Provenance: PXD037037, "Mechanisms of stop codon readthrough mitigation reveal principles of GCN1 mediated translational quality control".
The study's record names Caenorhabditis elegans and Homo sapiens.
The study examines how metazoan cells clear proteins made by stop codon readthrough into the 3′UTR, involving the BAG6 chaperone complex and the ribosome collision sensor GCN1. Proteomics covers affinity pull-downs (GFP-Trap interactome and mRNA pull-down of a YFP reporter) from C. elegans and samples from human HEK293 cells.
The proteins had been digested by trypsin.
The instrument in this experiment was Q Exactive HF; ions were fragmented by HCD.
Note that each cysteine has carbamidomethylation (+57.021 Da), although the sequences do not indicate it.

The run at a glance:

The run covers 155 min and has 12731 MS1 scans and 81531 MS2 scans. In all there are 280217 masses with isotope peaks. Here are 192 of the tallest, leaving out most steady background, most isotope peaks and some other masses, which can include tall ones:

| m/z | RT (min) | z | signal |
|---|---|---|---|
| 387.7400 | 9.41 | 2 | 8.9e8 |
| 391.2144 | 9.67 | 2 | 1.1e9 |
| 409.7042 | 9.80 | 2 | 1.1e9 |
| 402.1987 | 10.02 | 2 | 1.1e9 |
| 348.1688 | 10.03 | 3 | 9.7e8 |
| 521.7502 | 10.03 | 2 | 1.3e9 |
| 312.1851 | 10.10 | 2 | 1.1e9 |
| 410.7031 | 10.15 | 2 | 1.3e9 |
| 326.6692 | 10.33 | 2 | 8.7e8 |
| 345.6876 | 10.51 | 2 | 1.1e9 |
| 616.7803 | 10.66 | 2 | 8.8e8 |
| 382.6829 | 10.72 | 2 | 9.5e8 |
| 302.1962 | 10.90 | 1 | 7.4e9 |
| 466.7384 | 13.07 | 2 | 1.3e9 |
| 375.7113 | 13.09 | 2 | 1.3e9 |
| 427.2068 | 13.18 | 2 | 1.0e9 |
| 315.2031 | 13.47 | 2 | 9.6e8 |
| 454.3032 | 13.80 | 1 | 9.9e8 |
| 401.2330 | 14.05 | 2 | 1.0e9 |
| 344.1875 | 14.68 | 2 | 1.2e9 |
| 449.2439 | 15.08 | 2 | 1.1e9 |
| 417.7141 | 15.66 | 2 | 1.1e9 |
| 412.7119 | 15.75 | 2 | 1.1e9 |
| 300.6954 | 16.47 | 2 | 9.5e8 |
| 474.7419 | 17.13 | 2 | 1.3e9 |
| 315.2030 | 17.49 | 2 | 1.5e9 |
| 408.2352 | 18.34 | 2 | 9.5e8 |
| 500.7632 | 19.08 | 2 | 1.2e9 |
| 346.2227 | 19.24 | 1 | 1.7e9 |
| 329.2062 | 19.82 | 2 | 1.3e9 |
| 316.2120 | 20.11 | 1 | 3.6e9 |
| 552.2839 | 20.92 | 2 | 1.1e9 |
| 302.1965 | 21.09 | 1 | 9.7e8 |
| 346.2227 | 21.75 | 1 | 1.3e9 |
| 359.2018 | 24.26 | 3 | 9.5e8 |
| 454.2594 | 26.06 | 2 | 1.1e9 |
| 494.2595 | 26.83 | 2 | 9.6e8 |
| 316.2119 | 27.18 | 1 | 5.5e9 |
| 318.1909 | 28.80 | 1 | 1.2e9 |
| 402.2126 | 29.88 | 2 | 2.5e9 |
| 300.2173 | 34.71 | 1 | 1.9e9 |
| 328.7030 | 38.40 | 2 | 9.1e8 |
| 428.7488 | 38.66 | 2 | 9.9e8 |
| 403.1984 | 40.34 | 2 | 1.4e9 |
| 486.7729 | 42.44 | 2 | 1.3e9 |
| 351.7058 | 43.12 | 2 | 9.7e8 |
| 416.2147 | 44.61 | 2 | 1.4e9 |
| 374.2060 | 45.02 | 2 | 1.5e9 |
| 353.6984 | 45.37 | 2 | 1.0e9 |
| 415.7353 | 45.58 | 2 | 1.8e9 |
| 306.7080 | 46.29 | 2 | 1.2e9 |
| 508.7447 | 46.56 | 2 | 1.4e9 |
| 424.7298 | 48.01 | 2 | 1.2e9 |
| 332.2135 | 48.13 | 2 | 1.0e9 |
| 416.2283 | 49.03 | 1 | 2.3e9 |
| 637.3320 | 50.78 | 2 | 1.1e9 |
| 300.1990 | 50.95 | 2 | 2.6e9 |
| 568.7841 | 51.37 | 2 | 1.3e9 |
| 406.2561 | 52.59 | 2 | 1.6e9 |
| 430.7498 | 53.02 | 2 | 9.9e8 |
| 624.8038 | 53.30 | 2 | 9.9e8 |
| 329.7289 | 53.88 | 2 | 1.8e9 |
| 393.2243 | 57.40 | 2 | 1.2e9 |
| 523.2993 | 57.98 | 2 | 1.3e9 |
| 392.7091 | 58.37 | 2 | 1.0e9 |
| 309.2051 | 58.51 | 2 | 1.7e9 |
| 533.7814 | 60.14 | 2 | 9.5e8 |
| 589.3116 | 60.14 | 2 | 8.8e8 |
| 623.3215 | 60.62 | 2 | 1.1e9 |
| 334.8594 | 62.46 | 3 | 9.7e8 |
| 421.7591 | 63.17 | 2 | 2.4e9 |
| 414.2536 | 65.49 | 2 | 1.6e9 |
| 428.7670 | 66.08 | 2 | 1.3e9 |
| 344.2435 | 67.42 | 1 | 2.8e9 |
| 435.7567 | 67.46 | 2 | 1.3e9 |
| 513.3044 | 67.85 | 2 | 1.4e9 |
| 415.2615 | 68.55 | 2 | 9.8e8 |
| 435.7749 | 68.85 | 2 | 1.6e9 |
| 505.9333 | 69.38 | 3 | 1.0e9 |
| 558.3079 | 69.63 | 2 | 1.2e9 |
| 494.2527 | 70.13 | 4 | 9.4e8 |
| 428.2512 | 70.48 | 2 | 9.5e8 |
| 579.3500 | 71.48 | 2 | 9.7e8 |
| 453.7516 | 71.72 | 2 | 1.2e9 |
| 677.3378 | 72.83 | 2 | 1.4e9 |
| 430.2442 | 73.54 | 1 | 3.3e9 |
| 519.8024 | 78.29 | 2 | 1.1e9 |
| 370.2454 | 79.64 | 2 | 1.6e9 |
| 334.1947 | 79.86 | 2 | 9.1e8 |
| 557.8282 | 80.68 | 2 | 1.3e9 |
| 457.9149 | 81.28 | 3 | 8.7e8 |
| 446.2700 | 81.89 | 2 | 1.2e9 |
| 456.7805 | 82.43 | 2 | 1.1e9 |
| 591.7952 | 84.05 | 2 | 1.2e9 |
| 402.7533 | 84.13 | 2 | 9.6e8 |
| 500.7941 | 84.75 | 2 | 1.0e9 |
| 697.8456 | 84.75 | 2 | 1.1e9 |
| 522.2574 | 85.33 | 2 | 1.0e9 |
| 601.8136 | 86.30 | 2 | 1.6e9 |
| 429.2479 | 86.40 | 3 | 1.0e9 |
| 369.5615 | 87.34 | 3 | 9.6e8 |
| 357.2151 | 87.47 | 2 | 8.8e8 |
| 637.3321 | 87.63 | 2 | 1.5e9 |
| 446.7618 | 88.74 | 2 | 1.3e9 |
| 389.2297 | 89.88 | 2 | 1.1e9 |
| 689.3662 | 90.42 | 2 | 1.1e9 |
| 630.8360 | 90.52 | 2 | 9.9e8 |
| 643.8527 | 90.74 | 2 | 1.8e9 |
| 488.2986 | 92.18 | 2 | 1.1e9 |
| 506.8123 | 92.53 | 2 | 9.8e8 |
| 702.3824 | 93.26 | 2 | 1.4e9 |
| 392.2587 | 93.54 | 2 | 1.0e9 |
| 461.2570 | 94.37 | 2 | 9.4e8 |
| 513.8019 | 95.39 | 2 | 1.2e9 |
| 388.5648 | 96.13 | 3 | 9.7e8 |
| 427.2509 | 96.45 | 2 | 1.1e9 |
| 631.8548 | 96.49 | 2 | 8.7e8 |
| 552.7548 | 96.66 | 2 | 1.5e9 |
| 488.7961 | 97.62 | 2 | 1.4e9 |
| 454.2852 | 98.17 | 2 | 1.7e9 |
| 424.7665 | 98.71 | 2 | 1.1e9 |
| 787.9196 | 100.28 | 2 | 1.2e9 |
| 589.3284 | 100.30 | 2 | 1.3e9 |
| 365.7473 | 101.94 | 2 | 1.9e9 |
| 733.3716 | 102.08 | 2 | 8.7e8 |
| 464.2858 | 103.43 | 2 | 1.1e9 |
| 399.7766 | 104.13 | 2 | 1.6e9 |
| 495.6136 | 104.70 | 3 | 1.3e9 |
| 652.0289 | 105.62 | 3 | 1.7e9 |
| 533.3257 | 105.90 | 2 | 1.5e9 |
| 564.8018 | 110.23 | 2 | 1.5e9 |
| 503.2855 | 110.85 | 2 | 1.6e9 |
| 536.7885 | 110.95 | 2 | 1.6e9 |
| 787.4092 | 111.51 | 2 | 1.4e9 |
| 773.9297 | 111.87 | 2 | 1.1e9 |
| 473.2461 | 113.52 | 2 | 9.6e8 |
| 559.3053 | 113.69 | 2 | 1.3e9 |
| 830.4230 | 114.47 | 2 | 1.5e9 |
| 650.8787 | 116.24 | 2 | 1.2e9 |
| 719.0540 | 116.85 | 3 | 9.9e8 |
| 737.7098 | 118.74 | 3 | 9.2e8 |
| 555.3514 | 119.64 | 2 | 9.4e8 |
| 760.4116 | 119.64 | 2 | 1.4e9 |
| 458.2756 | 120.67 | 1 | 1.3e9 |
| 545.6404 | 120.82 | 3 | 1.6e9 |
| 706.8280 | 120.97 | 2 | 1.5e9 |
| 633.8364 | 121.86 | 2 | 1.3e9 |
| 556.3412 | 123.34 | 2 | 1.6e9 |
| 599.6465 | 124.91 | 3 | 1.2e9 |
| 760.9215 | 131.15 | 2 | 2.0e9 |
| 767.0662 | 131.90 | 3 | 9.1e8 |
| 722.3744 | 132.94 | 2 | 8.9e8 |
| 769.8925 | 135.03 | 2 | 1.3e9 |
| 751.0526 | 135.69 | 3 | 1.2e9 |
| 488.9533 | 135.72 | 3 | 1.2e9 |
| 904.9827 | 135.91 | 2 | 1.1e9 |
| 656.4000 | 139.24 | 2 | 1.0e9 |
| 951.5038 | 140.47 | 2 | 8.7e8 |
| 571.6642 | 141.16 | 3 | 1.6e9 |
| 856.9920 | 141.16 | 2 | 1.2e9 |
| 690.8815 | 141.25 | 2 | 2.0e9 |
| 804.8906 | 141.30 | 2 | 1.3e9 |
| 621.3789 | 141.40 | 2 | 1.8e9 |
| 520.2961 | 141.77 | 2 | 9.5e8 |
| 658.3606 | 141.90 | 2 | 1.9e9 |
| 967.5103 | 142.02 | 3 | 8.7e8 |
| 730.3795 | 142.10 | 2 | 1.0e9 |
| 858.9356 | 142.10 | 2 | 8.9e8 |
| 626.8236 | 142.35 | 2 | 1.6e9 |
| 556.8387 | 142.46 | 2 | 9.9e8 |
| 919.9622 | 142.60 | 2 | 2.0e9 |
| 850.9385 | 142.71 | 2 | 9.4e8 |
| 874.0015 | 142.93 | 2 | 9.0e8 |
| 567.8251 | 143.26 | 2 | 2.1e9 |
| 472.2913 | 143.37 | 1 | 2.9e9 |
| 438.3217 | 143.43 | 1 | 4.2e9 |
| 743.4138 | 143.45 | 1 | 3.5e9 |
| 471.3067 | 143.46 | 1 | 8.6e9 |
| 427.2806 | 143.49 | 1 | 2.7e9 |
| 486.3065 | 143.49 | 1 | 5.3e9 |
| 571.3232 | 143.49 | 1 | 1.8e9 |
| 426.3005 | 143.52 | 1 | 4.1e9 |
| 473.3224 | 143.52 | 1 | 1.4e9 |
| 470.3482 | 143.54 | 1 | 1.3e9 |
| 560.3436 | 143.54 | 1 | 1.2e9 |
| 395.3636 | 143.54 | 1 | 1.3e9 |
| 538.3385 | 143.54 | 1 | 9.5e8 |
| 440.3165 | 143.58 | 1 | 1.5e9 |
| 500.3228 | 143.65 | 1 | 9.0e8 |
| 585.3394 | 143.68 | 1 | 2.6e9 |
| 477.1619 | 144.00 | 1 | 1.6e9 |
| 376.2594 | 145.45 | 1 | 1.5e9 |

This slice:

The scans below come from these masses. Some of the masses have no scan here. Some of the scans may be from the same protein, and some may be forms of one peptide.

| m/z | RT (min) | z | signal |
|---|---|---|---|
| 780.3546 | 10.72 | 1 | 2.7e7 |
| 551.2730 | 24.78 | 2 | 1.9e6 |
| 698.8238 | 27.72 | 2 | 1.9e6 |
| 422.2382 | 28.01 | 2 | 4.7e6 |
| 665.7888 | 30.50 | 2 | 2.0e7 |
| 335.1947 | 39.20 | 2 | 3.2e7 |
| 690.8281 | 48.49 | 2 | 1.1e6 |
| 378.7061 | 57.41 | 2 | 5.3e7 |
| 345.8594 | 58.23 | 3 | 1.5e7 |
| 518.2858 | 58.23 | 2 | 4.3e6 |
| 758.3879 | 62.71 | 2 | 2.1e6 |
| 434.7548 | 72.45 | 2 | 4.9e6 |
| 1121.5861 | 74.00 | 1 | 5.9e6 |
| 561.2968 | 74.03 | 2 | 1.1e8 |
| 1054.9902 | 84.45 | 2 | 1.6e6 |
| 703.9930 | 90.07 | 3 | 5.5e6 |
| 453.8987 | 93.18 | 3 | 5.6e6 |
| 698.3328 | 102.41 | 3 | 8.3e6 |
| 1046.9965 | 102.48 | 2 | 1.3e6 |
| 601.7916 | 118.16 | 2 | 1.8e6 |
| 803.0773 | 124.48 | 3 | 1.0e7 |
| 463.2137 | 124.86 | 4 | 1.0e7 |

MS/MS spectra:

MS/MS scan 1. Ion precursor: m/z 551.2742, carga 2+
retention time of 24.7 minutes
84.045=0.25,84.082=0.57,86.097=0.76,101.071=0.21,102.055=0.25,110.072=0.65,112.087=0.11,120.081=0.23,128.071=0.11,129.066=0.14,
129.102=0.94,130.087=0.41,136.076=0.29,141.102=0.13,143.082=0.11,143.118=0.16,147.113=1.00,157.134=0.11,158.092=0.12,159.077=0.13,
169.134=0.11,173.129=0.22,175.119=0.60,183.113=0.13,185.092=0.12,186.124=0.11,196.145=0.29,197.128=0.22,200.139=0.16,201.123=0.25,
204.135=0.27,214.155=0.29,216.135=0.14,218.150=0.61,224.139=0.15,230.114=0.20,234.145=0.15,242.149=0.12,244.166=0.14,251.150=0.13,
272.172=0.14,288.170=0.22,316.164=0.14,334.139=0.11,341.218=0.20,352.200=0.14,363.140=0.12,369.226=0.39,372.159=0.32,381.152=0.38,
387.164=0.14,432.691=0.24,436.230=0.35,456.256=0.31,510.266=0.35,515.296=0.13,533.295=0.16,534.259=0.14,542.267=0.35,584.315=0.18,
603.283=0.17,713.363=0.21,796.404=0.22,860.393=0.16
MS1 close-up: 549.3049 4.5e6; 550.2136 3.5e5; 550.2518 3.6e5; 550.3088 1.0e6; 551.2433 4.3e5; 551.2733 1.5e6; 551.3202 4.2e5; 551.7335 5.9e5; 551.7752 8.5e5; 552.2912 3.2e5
Peak annotations: 175.119 -> y1 +R | 272.172 -> y2 +P | 369.226 -> y3 +P | 456.256 -> y4 +S | 584.315 -> y5 +Q | 713.363 -> y6 +E | 860.393 -> y7 +M(ox) | 242.149 -> b2 +QI | 158.092 -> y1-NH3 | 352.200 -> y3-NH3 | 224.139 -> b2-H2O | 372.159 -> b3-NH3 | 101.071 -> a1 | 214.155 -> a2 | 542.267 -> p-H2O(2+) | 84.045 -> imm(E-H2O) | 86.097 -> imm(L/I) | 102.055 -> imm(E) | 112.087 -> imm(R-NH3)
Assignment: QIM(ox)EQSPPR
Estimated confidence: 99%
Protein: Vacuolar protein sorting-associated protein 13 (vps-13a, Q94010)

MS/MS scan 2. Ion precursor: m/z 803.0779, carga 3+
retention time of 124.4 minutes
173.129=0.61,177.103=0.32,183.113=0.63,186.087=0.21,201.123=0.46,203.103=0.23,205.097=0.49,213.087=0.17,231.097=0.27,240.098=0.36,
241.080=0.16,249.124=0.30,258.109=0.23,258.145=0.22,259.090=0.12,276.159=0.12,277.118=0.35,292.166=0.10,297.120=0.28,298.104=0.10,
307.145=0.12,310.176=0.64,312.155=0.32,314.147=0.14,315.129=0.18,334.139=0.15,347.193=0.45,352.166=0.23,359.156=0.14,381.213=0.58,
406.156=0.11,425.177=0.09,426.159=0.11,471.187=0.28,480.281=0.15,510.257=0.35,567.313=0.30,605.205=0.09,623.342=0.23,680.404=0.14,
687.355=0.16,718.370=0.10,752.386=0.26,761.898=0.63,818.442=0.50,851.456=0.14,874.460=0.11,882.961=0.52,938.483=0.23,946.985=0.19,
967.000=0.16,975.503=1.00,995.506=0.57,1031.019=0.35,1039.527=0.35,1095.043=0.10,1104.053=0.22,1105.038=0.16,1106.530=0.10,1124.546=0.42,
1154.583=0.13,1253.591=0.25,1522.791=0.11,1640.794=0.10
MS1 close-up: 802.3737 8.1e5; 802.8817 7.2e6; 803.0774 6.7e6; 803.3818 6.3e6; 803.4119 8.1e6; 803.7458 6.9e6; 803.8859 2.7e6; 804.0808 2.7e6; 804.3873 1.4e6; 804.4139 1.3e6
Peak annotations: 310.176 -> y2 +YK | 381.213 -> y3 +A | 480.281 -> y4 +V | 567.313 -> y5 +S | 680.404 -> y6 +L | 1522.791 -> y13 | 761.898 -> y13(2+) | 818.442 -> y14(2+) +L | 882.961 -> y15(2+) +E | 946.985 -> y16(2+) +Q | 975.503 -> y17(2+) +G | 1039.527 -> y18(2+) +Q | 1104.053 -> y19(2+) +E | 1154.583 -> y20(2+) +T | 201.123 -> b2 +VT | 292.166 -> y2-H2O | 938.483 -> y16-NH3(2+) | 1031.019 -> y18-NH3(2+) | 1095.043 -> y19-H2O(2+) | 183.113 -> b2-H2O | 312.155 -> b3-H2O | 173.129 -> a2 | 186.087 -> int(QG) | 203.103 -> int(TE-CO) | 213.087 -> int(TE-H2O) | 231.097 -> int(TE) | 240.098 -> int(EQ-H2O) | 258.109 -> int(EQ) | 258.145 -> int(SVA) | 297.120 -> int(EQG-H2O) | 314.147 -> int(QGQ) | 315.129 -> int(EQG) | 359.156 -> int(TEQ)
Assignment: VTEQGQELSNEERNLLSVAYK
Estimated confidence: 99%
Protein: 14-3-3-like protein 1 (par-5, P41932)
Apparently also in the isolation window: FGFEEGSVELYAEK [z=2] - 205.097 -> b2 | 347.193 -> y3 | 352.166 -> b3 | 510.257 -> y4 | 623.342 -> y5 | 752.386 -> y6 | 851.456 -> y7 | 995.506 -> y9 | 1124.546 -> y10 | 1253.591 -> y11

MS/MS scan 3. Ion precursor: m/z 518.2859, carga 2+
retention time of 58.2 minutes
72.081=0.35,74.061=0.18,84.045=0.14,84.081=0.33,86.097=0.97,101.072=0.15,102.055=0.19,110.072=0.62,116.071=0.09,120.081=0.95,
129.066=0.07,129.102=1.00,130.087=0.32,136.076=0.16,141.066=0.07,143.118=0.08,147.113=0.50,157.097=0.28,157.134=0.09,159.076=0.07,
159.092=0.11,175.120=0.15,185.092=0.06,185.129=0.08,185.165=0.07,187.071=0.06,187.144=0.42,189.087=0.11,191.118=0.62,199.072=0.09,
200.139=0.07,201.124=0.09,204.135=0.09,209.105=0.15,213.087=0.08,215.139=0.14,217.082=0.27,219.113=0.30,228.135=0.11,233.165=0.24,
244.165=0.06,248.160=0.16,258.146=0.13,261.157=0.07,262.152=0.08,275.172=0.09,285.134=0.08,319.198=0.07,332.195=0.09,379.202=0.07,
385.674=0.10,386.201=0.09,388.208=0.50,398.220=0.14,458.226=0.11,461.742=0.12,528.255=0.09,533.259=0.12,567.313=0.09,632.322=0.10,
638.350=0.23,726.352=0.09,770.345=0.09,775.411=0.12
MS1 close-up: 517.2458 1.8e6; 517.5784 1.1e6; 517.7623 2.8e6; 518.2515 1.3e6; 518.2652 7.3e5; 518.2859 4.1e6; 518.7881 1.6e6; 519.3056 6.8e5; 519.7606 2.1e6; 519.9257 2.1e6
Peak annotations: 147.113 -> y1 +K | 248.160 -> y2 +T | 319.198 -> y3 +A | 567.313 -> y5 +TF | 638.350 -> y6 +A | 775.411 -> y7 +H | 388.208 -> y7(2+) | 461.742 -> y8(2+) +F | 261.157 -> b2 +LF | 398.220 -> b3 +H | 129.102 -> y1-H2O | 130.087 -> y1-NH3 | 379.202 -> y7-H2O(2+) | 233.165 -> a2 | 191.118 -> int(FA-CO) | 209.105 -> int(HA) | 219.113 -> int(FA) | 285.134 -> int(FH) | 74.061 -> imm(T) | 84.081 -> imm(K-NH3) | 86.097 -> imm(L/I) | 110.072 -> imm(H) | 120.081 -> imm(F)
Assignment: LFHATFATK
Estimated confidence: 99%
Protein: Probable enoyl-CoA hydratase, mitochondrial (ech-6, P34559)

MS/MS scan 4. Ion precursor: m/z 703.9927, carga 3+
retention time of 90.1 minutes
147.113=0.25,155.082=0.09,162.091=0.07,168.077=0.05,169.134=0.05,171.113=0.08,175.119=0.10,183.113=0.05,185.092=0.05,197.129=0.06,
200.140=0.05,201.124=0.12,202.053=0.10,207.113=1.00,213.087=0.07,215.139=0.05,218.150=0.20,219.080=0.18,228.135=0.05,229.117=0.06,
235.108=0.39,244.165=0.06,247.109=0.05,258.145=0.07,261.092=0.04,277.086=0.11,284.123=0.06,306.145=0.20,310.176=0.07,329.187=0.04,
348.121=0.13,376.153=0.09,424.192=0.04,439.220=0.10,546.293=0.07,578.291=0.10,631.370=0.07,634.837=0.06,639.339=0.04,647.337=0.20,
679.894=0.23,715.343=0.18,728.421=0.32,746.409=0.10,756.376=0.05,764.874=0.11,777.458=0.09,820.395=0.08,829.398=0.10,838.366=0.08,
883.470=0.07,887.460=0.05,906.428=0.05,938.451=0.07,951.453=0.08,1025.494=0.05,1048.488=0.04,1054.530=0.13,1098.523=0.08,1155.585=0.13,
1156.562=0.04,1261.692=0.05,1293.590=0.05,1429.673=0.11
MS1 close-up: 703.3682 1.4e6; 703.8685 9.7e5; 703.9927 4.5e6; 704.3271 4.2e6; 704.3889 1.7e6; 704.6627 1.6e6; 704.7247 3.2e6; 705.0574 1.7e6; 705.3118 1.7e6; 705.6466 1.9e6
Peak annotations: none
Assignment: unassigned

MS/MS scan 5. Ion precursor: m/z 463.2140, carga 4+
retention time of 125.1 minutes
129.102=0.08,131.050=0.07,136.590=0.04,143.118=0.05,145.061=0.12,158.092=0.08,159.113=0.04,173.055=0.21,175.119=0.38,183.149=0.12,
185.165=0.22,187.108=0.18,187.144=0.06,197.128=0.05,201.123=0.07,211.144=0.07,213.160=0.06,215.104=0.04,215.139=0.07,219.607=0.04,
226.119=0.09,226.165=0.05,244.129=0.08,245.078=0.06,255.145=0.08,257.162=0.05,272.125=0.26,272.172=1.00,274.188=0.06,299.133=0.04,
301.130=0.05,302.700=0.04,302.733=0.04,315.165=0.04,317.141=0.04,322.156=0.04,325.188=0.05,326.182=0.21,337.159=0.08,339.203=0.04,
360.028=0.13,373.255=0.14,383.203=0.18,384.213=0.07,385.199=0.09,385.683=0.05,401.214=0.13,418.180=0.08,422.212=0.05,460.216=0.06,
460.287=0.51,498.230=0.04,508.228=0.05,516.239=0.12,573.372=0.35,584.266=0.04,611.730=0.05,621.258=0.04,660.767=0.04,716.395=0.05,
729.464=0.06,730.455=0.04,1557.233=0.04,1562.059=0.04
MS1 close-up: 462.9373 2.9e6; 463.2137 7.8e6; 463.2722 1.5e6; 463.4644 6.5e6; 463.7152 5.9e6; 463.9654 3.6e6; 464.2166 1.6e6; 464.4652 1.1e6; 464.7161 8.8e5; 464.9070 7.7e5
Peak annotations: none
Assignment: no confident match

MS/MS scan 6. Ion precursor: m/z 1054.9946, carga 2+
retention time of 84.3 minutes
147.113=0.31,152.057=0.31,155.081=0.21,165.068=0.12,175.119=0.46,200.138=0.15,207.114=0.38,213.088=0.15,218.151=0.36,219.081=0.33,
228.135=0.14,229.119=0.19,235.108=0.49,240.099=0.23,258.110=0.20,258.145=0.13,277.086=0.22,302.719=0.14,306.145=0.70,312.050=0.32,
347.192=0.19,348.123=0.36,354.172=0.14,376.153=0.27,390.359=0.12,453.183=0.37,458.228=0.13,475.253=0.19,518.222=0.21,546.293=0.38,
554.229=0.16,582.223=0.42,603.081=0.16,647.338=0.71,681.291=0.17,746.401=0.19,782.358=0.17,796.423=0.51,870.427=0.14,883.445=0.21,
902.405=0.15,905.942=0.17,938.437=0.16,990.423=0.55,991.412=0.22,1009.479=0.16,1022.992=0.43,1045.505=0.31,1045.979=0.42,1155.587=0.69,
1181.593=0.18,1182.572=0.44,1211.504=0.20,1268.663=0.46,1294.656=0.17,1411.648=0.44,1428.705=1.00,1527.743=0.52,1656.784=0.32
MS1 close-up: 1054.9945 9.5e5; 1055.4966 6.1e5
Peak annotations: 147.113 -> y1 +K | 218.151 -> y2 +A | 347.192 -> y3 +E | 475.253 -> y4 +Q | 546.293 -> y5 +A | 647.338 -> y6 +T | 746.401 -> y7 +V | 1155.587 -> y11 | 1268.663 -> y12 +L | 1428.705 -> y13 +C | 1527.743 -> y14 +V | 1656.784 -> y15 +E | 902.405 -> y16(2+) +M(ox) | 235.108 -> b2 +SF | 306.145 -> b3 +A | 453.183 -> b4 +M(ox) | 582.223 -> b5 +E | 681.291 -> b6 +V | 782.358 -> b14(2+) | 200.138 -> y2-H2O | 458.228 -> y4-NH3 | 1411.648 -> y13-NH3 | 870.427 -> y16-CH4SO(2+) | 518.222 -> b5-CH4SO | 207.114 -> a2 | 554.229 -> a5 | 1022.992 -> p-CH4SO(2+) | 1045.979 -> p-H2O(2+) | 219.081 -> int(AM(ox)) | 229.119 -> int(EV) | 240.099 -> int(QE-H2O) | 258.110 -> int(QE) | 277.086 -> int(M(ox)E) | 348.123 -> int(AM(ox)E) | 376.153 -> int(M(ox)EV)
Assignment: SFAM(ox)EVCLTGNHVTAQEAK
Estimated confidence: 99%
Protein: Probable enoyl-CoA hydratase, mitochondrial (ech-6, P34559)

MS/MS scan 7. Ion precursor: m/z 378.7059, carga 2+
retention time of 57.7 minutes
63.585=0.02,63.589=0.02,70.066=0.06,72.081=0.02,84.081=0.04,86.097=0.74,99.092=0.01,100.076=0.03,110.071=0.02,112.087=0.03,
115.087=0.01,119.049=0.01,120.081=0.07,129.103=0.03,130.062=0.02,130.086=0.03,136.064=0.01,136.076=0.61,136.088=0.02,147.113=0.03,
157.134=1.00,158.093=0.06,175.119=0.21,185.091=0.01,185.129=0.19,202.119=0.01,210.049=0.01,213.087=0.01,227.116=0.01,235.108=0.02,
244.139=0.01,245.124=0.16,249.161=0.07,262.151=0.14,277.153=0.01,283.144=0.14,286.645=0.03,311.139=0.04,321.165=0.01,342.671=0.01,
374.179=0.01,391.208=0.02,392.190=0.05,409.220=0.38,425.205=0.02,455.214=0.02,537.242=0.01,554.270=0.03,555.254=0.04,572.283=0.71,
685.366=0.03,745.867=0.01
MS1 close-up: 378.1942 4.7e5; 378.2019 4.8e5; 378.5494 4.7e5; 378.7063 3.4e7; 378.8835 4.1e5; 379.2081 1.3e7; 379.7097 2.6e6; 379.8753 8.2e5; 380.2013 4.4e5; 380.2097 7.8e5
Peak annotations: none
Assignment: unassigned

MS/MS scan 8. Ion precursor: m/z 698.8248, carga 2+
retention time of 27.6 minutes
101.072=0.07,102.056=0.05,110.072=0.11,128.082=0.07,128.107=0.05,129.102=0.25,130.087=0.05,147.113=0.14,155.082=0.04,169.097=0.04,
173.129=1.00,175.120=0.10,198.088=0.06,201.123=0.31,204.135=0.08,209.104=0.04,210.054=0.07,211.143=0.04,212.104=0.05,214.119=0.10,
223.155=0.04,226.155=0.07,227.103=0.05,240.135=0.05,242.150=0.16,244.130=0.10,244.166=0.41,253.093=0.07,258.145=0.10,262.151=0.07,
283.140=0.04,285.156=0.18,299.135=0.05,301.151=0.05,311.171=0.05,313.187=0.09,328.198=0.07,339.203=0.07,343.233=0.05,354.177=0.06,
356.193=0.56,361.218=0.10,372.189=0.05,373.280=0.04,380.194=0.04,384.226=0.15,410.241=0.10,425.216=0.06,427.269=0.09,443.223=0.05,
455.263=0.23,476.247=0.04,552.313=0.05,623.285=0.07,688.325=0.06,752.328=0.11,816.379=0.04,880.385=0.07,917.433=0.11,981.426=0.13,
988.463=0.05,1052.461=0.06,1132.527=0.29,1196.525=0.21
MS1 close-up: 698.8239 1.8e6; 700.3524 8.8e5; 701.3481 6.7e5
Peak annotations: 175.120 -> y1 +R | 262.151 -> y2 +S | 361.218 -> y3 +V | 476.247 -> y4 +D | 623.285 -> y5 +M(ox) | 752.328 -> y6 +E | 880.385 -> y7 +Q | 981.426 -> y8 +T | 1052.461 -> y9 +A | 1196.525 -> y11 +GS | 201.123 -> b2 +TV | 258.145 -> b3 +G | 688.325 -> y6-CH4SO | 917.433 -> y8-CH4SO | 1132.527 -> y11-CH4SO | 240.135 -> b3-H2O | 173.129 -> a2 | 244.130 -> int(VGS) | 283.140 -> int(ATQ-H2O) | 301.151 -> int(ATQ) | 101.072 -> imm(Q) | 102.056 -> imm(E)
Assignment: TVGSATQEM(ox)DVSR
Estimated confidence: 99%
Protein: Vacuolar protein sorting-associated protein 13 (vps-13a, Q94010)

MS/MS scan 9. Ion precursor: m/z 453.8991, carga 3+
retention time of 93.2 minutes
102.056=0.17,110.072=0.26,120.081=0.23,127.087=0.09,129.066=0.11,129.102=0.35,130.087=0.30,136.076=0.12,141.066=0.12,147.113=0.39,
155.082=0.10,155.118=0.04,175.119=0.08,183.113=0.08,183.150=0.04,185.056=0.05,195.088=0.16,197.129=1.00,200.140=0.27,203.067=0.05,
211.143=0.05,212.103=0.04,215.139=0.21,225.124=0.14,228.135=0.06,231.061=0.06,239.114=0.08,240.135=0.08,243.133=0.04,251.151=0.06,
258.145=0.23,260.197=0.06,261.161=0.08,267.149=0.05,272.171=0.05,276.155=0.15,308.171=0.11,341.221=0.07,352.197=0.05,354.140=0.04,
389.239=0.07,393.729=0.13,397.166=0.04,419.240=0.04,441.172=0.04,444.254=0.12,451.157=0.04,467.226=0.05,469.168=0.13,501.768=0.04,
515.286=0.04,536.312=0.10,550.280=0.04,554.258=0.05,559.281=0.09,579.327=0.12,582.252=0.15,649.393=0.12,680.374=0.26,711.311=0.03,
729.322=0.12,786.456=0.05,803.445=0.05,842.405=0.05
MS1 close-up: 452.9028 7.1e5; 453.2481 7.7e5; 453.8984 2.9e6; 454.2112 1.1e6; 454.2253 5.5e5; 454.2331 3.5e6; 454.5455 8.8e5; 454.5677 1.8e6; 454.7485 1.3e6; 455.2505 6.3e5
Peak annotations: 147.113 -> y1 +K | 276.155 -> y2 +E | 389.239 -> y3 +I | 536.312 -> y4 +F | 649.393 -> y5 +L | 786.456 -> y6 +H | 393.729 -> y6(2+) | 444.254 -> y7(2+) +T | 501.768 -> y8(2+) +D | 559.281 -> y9(2+) +D | 243.133 -> b2 +EL | 129.102 -> y1-H2O | 130.087 -> y1-NH3 | 258.145 -> y2-H2O | 550.280 -> y9-H2O(2+) | 225.124 -> b2-H2O | 102.056 -> a1 | 215.139 -> a2 | 352.197 -> int(THL) | 354.140 -> int(DTH) | 467.226 -> int(DTHL) | 469.168 -> int(DDTH) | 110.072 -> imm(H) | 120.081 -> imm(F)
Assignment: ELDDTHLFIEK
Estimated confidence: 99%
Protein: General transcription and DNA repair factor IIH subunit TFB5 (gtf-2H5, Q9N390)

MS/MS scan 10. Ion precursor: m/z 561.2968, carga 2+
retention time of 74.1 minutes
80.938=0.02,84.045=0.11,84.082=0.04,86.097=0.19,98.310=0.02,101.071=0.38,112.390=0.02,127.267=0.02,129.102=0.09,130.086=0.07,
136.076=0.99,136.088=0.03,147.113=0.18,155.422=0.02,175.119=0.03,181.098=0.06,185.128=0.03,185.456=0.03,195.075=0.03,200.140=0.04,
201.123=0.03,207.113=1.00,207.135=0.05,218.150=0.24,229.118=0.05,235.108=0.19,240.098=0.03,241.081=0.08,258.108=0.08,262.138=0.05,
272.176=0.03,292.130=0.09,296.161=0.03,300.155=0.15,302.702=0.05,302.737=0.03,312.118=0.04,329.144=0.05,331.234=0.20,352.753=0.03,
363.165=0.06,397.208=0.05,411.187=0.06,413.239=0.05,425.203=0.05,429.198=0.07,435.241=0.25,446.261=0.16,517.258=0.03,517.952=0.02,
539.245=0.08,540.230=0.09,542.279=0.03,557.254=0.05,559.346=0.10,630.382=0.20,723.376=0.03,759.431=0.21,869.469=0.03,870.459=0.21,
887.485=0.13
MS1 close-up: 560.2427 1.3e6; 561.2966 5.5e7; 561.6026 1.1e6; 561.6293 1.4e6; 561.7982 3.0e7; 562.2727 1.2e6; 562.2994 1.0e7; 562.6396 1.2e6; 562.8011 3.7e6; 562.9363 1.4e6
Peak annotations: 147.113 -> y1 +K | 218.150 -> y2 +A | 331.234 -> y3 +I | 446.261 -> y4 +D | 559.346 -> y5 +L | 630.382 -> y6 +A | 759.431 -> y7 +E | 887.485 -> y8 +Q | 235.108 -> b2 +AY | 363.165 -> b3 +Q | 129.102 -> y1-H2O | 130.086 -> y1-NH3 | 200.140 -> y2-H2O | 201.123 -> y2-NH3 | 869.469 -> y8-H2O | 870.459 -> y8-NH3 | 435.241 -> y8-H2O(2+) | 207.113 -> a2 | 185.128 -> int(AL) | 229.118 -> int(LD) | 240.098 -> int(QE-H2O) | 258.108 -> int(QE) | 292.130 -> int(YQ) | 300.155 -> int(ALD) | 329.144 -> int(QEA) | 413.239 -> int(ALDI) | 429.198 -> int(EALD) | 84.045 -> imm(E-H2O) | 84.082 -> imm(K-NH3) | 86.097 -> imm(L/I) | 101.071 -> imm(Q) | 136.076 -> imm(Y)
Assignment: AYQEALDIAK
Estimated confidence: 99%
Protein: 14-3-3-like protein 1 (par-5, P41932)

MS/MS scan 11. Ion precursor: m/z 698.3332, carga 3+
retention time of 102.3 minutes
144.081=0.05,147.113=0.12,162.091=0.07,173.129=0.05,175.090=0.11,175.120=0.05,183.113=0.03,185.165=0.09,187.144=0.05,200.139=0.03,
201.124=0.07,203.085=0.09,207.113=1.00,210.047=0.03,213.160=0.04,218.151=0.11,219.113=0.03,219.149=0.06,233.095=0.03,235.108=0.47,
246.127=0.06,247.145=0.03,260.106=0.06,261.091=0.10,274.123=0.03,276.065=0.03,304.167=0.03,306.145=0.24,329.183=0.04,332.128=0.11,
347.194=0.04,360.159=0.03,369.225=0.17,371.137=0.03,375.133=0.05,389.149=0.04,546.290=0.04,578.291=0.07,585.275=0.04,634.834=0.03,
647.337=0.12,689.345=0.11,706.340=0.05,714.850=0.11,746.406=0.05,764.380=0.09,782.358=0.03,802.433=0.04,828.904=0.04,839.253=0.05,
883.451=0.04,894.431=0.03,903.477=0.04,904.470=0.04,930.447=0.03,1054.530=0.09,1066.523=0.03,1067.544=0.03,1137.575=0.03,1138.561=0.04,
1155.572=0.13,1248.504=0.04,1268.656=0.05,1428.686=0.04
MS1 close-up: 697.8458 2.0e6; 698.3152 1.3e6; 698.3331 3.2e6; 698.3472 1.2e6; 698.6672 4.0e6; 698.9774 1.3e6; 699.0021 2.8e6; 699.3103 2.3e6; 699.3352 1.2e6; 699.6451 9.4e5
Against scan 6, the neutral mass is about 16.00 Da lighter. Recurring here: scan 6's y2, y3, y5, y6, y7, y11, y12 and y13.
Peak annotations: 147.113 -> y1 +K | 218.151 -> y2 +A | 347.194 -> y3 +E | 546.290 -> y5 +AQ | 647.337 -> y6 +T | 746.406 -> y7 +V | 1054.530 -> y10 +GNH | 1155.572 -> y11 +T | 578.291 -> y11(2+) | 1268.656 -> y12 +L | 634.834 -> y12(2+) | 1428.686 -> y13 +C | 714.850 -> y13(2+) | 764.380 -> y14(2+) +V | 828.904 -> y15(2+) +E | 894.431 -> y16(2+) +M | 235.108 -> b2 +SF | 306.145 -> b3 +A | 200.139 -> y2-H2O | 201.124 -> y2-NH3 | 329.183 -> y3-H2O | 1137.575 -> y11-H2O | 706.340 -> y13-NH3(2+) | 207.113 -> a2 | 175.090 -> int(AM-CO) | 203.085 -> int(AM) | 219.113 -> int(FA) | 233.095 -> int(ME-CO) | 246.127 -> int(CL-CO) | 260.106 -> int(VC) | 261.091 -> int(ME) | 274.123 -> int(CL) | 332.128 -> int(AME) | 360.159 -> int(MEV) | 371.137 -> int(EVC-H2O) | 389.149 -> int(EVC)
Assignment: SFAMEVCLTGNHVTAQEAK
Estimated confidence: 99%
Protein: Probable enoyl-CoA hydratase, mitochondrial (ech-6, P34559)

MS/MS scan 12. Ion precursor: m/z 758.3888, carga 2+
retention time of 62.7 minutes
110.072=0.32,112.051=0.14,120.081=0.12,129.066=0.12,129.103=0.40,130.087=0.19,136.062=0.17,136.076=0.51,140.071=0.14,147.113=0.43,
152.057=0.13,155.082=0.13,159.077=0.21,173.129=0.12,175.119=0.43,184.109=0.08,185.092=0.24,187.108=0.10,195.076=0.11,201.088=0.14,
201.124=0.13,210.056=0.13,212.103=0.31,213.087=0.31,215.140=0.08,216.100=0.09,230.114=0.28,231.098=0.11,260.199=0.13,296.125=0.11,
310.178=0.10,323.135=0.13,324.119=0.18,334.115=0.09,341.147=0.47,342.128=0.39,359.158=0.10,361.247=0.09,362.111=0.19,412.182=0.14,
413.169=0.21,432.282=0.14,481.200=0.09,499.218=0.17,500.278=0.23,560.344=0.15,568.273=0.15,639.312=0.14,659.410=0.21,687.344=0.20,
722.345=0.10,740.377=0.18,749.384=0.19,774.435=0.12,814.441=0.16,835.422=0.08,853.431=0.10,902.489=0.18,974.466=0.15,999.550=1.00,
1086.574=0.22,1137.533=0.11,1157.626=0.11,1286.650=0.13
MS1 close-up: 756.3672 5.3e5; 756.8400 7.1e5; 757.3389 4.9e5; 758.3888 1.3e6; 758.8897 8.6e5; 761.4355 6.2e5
Peak annotations: 147.113 -> y1 +K | 260.199 -> y2 +I | 361.247 -> y3 +T | 432.282 -> y4 +A | 560.344 -> y5 +Q | 659.410 -> y6 +V | 774.435 -> y7 +D | 902.489 -> y9 +GA | 999.550 -> y10 +P | 500.278 -> y10(2+) | 1086.574 -> y11 +S | 1157.626 -> y12 +A | 1286.650 -> y13 +E | 230.114 -> b2 +QT | 359.158 -> b3 +E | 129.103 -> y1-H2O | 130.087 -> y1-NH3 | 212.103 -> b2-H2O | 213.087 -> b2-NH3 | 341.147 -> b3-H2O | 342.128 -> b3-NH3 | 412.182 -> b4-H2O | 413.169 -> b4-NH3 | 499.218 -> b5-H2O | 1137.533 -> b12-H2O | 749.384 -> p-H2O(2+) | 129.066 -> int(GA) | 155.082 -> int(PG) | 159.077 -> int(AS) | 185.092 -> int(SP) | 201.088 -> int(EA) | 215.140 -> int(TI) | 231.098 -> int(TE) | 568.273 -> int(PGADVQ)
Assignment: QTEASPGADVQATIK
Estimated confidence: 99%
Protein: Vacuolar protein sorting-associated protein 13 (vps-13a, Q94010)

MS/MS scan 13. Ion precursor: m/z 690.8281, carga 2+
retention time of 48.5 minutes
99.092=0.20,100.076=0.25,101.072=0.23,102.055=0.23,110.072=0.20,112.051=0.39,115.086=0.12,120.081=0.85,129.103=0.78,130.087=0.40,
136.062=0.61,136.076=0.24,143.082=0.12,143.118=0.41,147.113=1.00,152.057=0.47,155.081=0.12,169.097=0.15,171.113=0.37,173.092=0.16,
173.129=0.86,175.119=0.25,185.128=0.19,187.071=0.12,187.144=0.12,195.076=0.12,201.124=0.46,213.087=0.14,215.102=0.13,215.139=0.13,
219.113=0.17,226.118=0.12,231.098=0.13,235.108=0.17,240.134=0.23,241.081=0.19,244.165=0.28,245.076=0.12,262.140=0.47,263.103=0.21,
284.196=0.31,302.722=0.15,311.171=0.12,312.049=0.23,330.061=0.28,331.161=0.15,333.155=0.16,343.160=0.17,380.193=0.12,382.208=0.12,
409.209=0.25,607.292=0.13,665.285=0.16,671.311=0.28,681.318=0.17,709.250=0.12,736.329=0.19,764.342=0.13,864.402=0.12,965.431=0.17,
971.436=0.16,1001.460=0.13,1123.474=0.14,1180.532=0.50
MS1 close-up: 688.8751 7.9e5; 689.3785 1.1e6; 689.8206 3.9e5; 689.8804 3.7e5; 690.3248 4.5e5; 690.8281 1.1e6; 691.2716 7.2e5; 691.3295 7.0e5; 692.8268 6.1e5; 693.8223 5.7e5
Against scan 8, the neutral mass is about 15.99 Da lighter. The peaks in common include scan 8's b2 and y1. Shifted by that mass: that scan's y5 to 607.292, y6 to 736.329, y7 to 864.402, y8 to 965.431, y11 to 1180.532.
Peak annotations: 175.119 -> y1 +R | 607.292 -> y5 | 736.329 -> y6 +E | 864.402 -> y7 +Q | 965.431 -> y8 +T | 1180.532 -> y11 +GSA | 201.124 -> b2 +TV | 240.134 -> b3-H2O | 173.129 -> a2 | 101.072 -> imm(Q) | 102.055 -> imm(E)
Assignment: TVGSATQEMDVSR
Estimated confidence: 99%
Protein: Vacuolar protein sorting-associated protein 13 (vps-13a, Q94010)

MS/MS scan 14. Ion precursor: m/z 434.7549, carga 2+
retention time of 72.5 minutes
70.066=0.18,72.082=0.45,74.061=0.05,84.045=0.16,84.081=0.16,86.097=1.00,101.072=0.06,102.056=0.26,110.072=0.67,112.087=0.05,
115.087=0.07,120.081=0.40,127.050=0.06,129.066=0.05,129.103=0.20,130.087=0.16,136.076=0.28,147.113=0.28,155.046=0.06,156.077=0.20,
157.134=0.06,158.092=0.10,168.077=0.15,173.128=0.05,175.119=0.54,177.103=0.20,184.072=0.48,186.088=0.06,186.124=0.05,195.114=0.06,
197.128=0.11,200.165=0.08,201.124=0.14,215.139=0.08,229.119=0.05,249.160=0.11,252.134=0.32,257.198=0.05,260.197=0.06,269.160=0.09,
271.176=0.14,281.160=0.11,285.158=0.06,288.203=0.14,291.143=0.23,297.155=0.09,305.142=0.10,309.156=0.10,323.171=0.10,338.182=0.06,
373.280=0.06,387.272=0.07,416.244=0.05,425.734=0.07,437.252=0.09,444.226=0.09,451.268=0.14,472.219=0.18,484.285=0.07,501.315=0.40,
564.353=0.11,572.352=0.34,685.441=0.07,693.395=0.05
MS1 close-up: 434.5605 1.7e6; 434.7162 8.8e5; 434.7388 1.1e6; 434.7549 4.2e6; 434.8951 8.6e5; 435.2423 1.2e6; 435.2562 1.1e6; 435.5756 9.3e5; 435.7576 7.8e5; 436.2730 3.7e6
Peak annotations: none
Assignment: not identified

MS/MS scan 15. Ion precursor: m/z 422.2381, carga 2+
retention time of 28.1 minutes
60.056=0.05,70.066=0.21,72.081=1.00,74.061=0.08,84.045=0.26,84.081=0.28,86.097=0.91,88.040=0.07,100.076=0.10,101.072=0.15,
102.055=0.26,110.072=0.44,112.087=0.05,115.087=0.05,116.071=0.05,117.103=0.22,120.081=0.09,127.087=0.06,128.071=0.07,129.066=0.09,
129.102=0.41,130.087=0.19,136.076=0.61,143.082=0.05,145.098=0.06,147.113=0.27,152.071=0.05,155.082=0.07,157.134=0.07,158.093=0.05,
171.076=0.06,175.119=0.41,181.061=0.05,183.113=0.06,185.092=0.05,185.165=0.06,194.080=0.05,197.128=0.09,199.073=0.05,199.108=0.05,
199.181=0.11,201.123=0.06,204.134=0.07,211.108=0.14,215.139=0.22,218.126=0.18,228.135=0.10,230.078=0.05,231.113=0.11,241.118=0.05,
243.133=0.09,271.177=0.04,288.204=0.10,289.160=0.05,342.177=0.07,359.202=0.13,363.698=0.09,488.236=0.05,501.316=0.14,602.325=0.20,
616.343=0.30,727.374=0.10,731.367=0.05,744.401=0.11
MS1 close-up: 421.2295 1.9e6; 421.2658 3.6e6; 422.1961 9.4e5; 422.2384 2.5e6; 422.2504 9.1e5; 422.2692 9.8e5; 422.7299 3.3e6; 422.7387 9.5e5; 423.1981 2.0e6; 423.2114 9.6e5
Peak annotations: 175.119 -> y1 +R | 288.204 -> y2 +I | 501.316 -> y4 +NV | 616.343 -> y5 +D | 744.401 -> y6 +Q | 228.135 -> b2 +VQ | 158.093 -> y1-NH3 | 271.177 -> y2-NH3 | 727.374 -> y6-NH3 | 363.698 -> y6-H2O(2+) | 211.108 -> b2-NH3 | 72.081 -> imm(V) | 84.045 -> imm(Q-NH3) | 86.097 -> imm(L/I) | 88.040 -> imm(D) | 101.072 -> imm(Q) | 112.087 -> imm(R-NH3)
Assignment: VQDNVIR
Estimated confidence: 99%
Protein: Peroxisomal Membrane Protein related (pmp-2, Q18598)

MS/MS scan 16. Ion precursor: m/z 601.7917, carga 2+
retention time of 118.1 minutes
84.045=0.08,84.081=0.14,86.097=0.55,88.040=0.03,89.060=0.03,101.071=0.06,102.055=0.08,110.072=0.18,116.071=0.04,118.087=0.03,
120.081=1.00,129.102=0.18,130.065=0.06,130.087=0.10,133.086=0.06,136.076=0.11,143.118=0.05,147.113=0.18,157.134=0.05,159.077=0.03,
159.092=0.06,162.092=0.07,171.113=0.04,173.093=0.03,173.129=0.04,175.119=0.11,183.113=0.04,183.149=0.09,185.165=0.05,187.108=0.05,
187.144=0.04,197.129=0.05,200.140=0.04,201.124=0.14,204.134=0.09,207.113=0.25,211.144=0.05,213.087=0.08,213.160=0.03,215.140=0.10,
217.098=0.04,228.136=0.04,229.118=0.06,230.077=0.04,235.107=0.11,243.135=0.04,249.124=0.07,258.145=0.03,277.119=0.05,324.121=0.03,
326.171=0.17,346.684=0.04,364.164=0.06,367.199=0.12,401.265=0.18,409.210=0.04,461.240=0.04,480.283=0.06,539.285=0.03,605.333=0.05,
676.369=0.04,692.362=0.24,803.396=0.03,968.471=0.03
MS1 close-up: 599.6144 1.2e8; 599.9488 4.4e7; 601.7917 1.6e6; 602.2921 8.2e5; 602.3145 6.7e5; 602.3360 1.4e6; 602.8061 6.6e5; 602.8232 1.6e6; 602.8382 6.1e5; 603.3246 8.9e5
Peak annotations: 147.113 -> y1 +K | 204.134 -> y2 +G | 367.199 -> y3 +Y | 480.283 -> y4 +L | 692.362 -> y6 +PD | 346.684 -> y6(2+) | 968.471 -> y8 +FE | 235.107 -> b2 +FS | 129.102 -> y1-H2O | 130.087 -> y1-NH3 | 187.108 -> y2-NH3 | 803.396 -> y7-H2O | 217.098 -> b2-H2O | 364.164 -> b3-H2O | 207.113 -> a2 | 201.124 -> int(DL-CO) | 213.087 -> int(PD) | 229.118 -> int(DL) | 249.124 -> int(FE-CO) | 277.119 -> int(FE) | 326.171 -> int(PDL) | 84.045 -> imm(E-H2O) | 84.081 -> imm(K-NH3) | 86.097 -> imm(L/I) | 88.040 -> imm(D) | 102.055 -> imm(E) | 120.081 -> imm(F) | 136.076 -> imm(Y)
Assignment: FSFEPDLYGK
Estimated confidence: 99%
Protein: Glutathione peroxidase (gpx-7, A8WFK6)

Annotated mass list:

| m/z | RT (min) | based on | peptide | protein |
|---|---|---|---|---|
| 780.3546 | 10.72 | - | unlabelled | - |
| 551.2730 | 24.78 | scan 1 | QIM(ox)EQSPPR | vps-13a |
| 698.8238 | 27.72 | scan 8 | TVGSATQEM(ox)DVSR | vps-13a |
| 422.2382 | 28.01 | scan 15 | VQDNVIR | pmp-2 |
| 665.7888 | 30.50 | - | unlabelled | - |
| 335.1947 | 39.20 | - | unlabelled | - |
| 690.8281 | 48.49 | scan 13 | TVGSATQEMDVSR | vps-13a |
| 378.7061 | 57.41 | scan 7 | unlabelled | - |
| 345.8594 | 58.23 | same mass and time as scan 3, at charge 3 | LFHATFATK | ech-6 |
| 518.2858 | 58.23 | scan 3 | LFHATFATK | ech-6 |
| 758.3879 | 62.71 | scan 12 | QTEASPGADVQATIK | vps-13a |
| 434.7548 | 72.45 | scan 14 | unlabelled | - |
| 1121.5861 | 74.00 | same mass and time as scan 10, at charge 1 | AYQEALDIAK | par-5 |
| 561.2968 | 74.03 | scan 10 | AYQEALDIAK | par-5 |
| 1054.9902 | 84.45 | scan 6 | SFAM(ox)EVCLTGNHVTAQEAK | ech-6 |
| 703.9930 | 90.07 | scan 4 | unlabelled | - |
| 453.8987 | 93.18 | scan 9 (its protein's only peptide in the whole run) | ELDDTHLFIEK | gtf-2H5 (rests on one peptide) |
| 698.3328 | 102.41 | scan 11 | SFAMEVCLTGNHVTAQEAK | ech-6 |
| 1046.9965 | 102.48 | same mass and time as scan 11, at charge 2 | SFAMEVCLTGNHVTAQEAK | ech-6 |
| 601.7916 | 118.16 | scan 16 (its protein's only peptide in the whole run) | FSFEPDLYGK | gpx-7 (rests on one peptide) |
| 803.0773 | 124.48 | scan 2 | VTEQGQELSNEERNLLSVAYK | par-5 |
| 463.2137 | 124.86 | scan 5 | unlabelled | - |

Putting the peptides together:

- Scans 1, 8, 12 and 13: 3 peptides of Vacuolar protein sorting-associated protein 13 (vps-13a, Q94010). These scans cover residues 375-389, 1027-1039 and 1195-1203 of its 3212 residues.
- Scans 2 and 10: 2 peptides of 14-3-3-like protein 1 (par-5, P41932). These scans cover residues 31-51 and 149-158 of its 248 residues.
- Scans 3, 6 and 11: 2 peptides of Probable enoyl-CoA hydratase, mitochondrial (ech-6, P34559). These scans cover residues 184-202 and 260-268 of its 288 residues.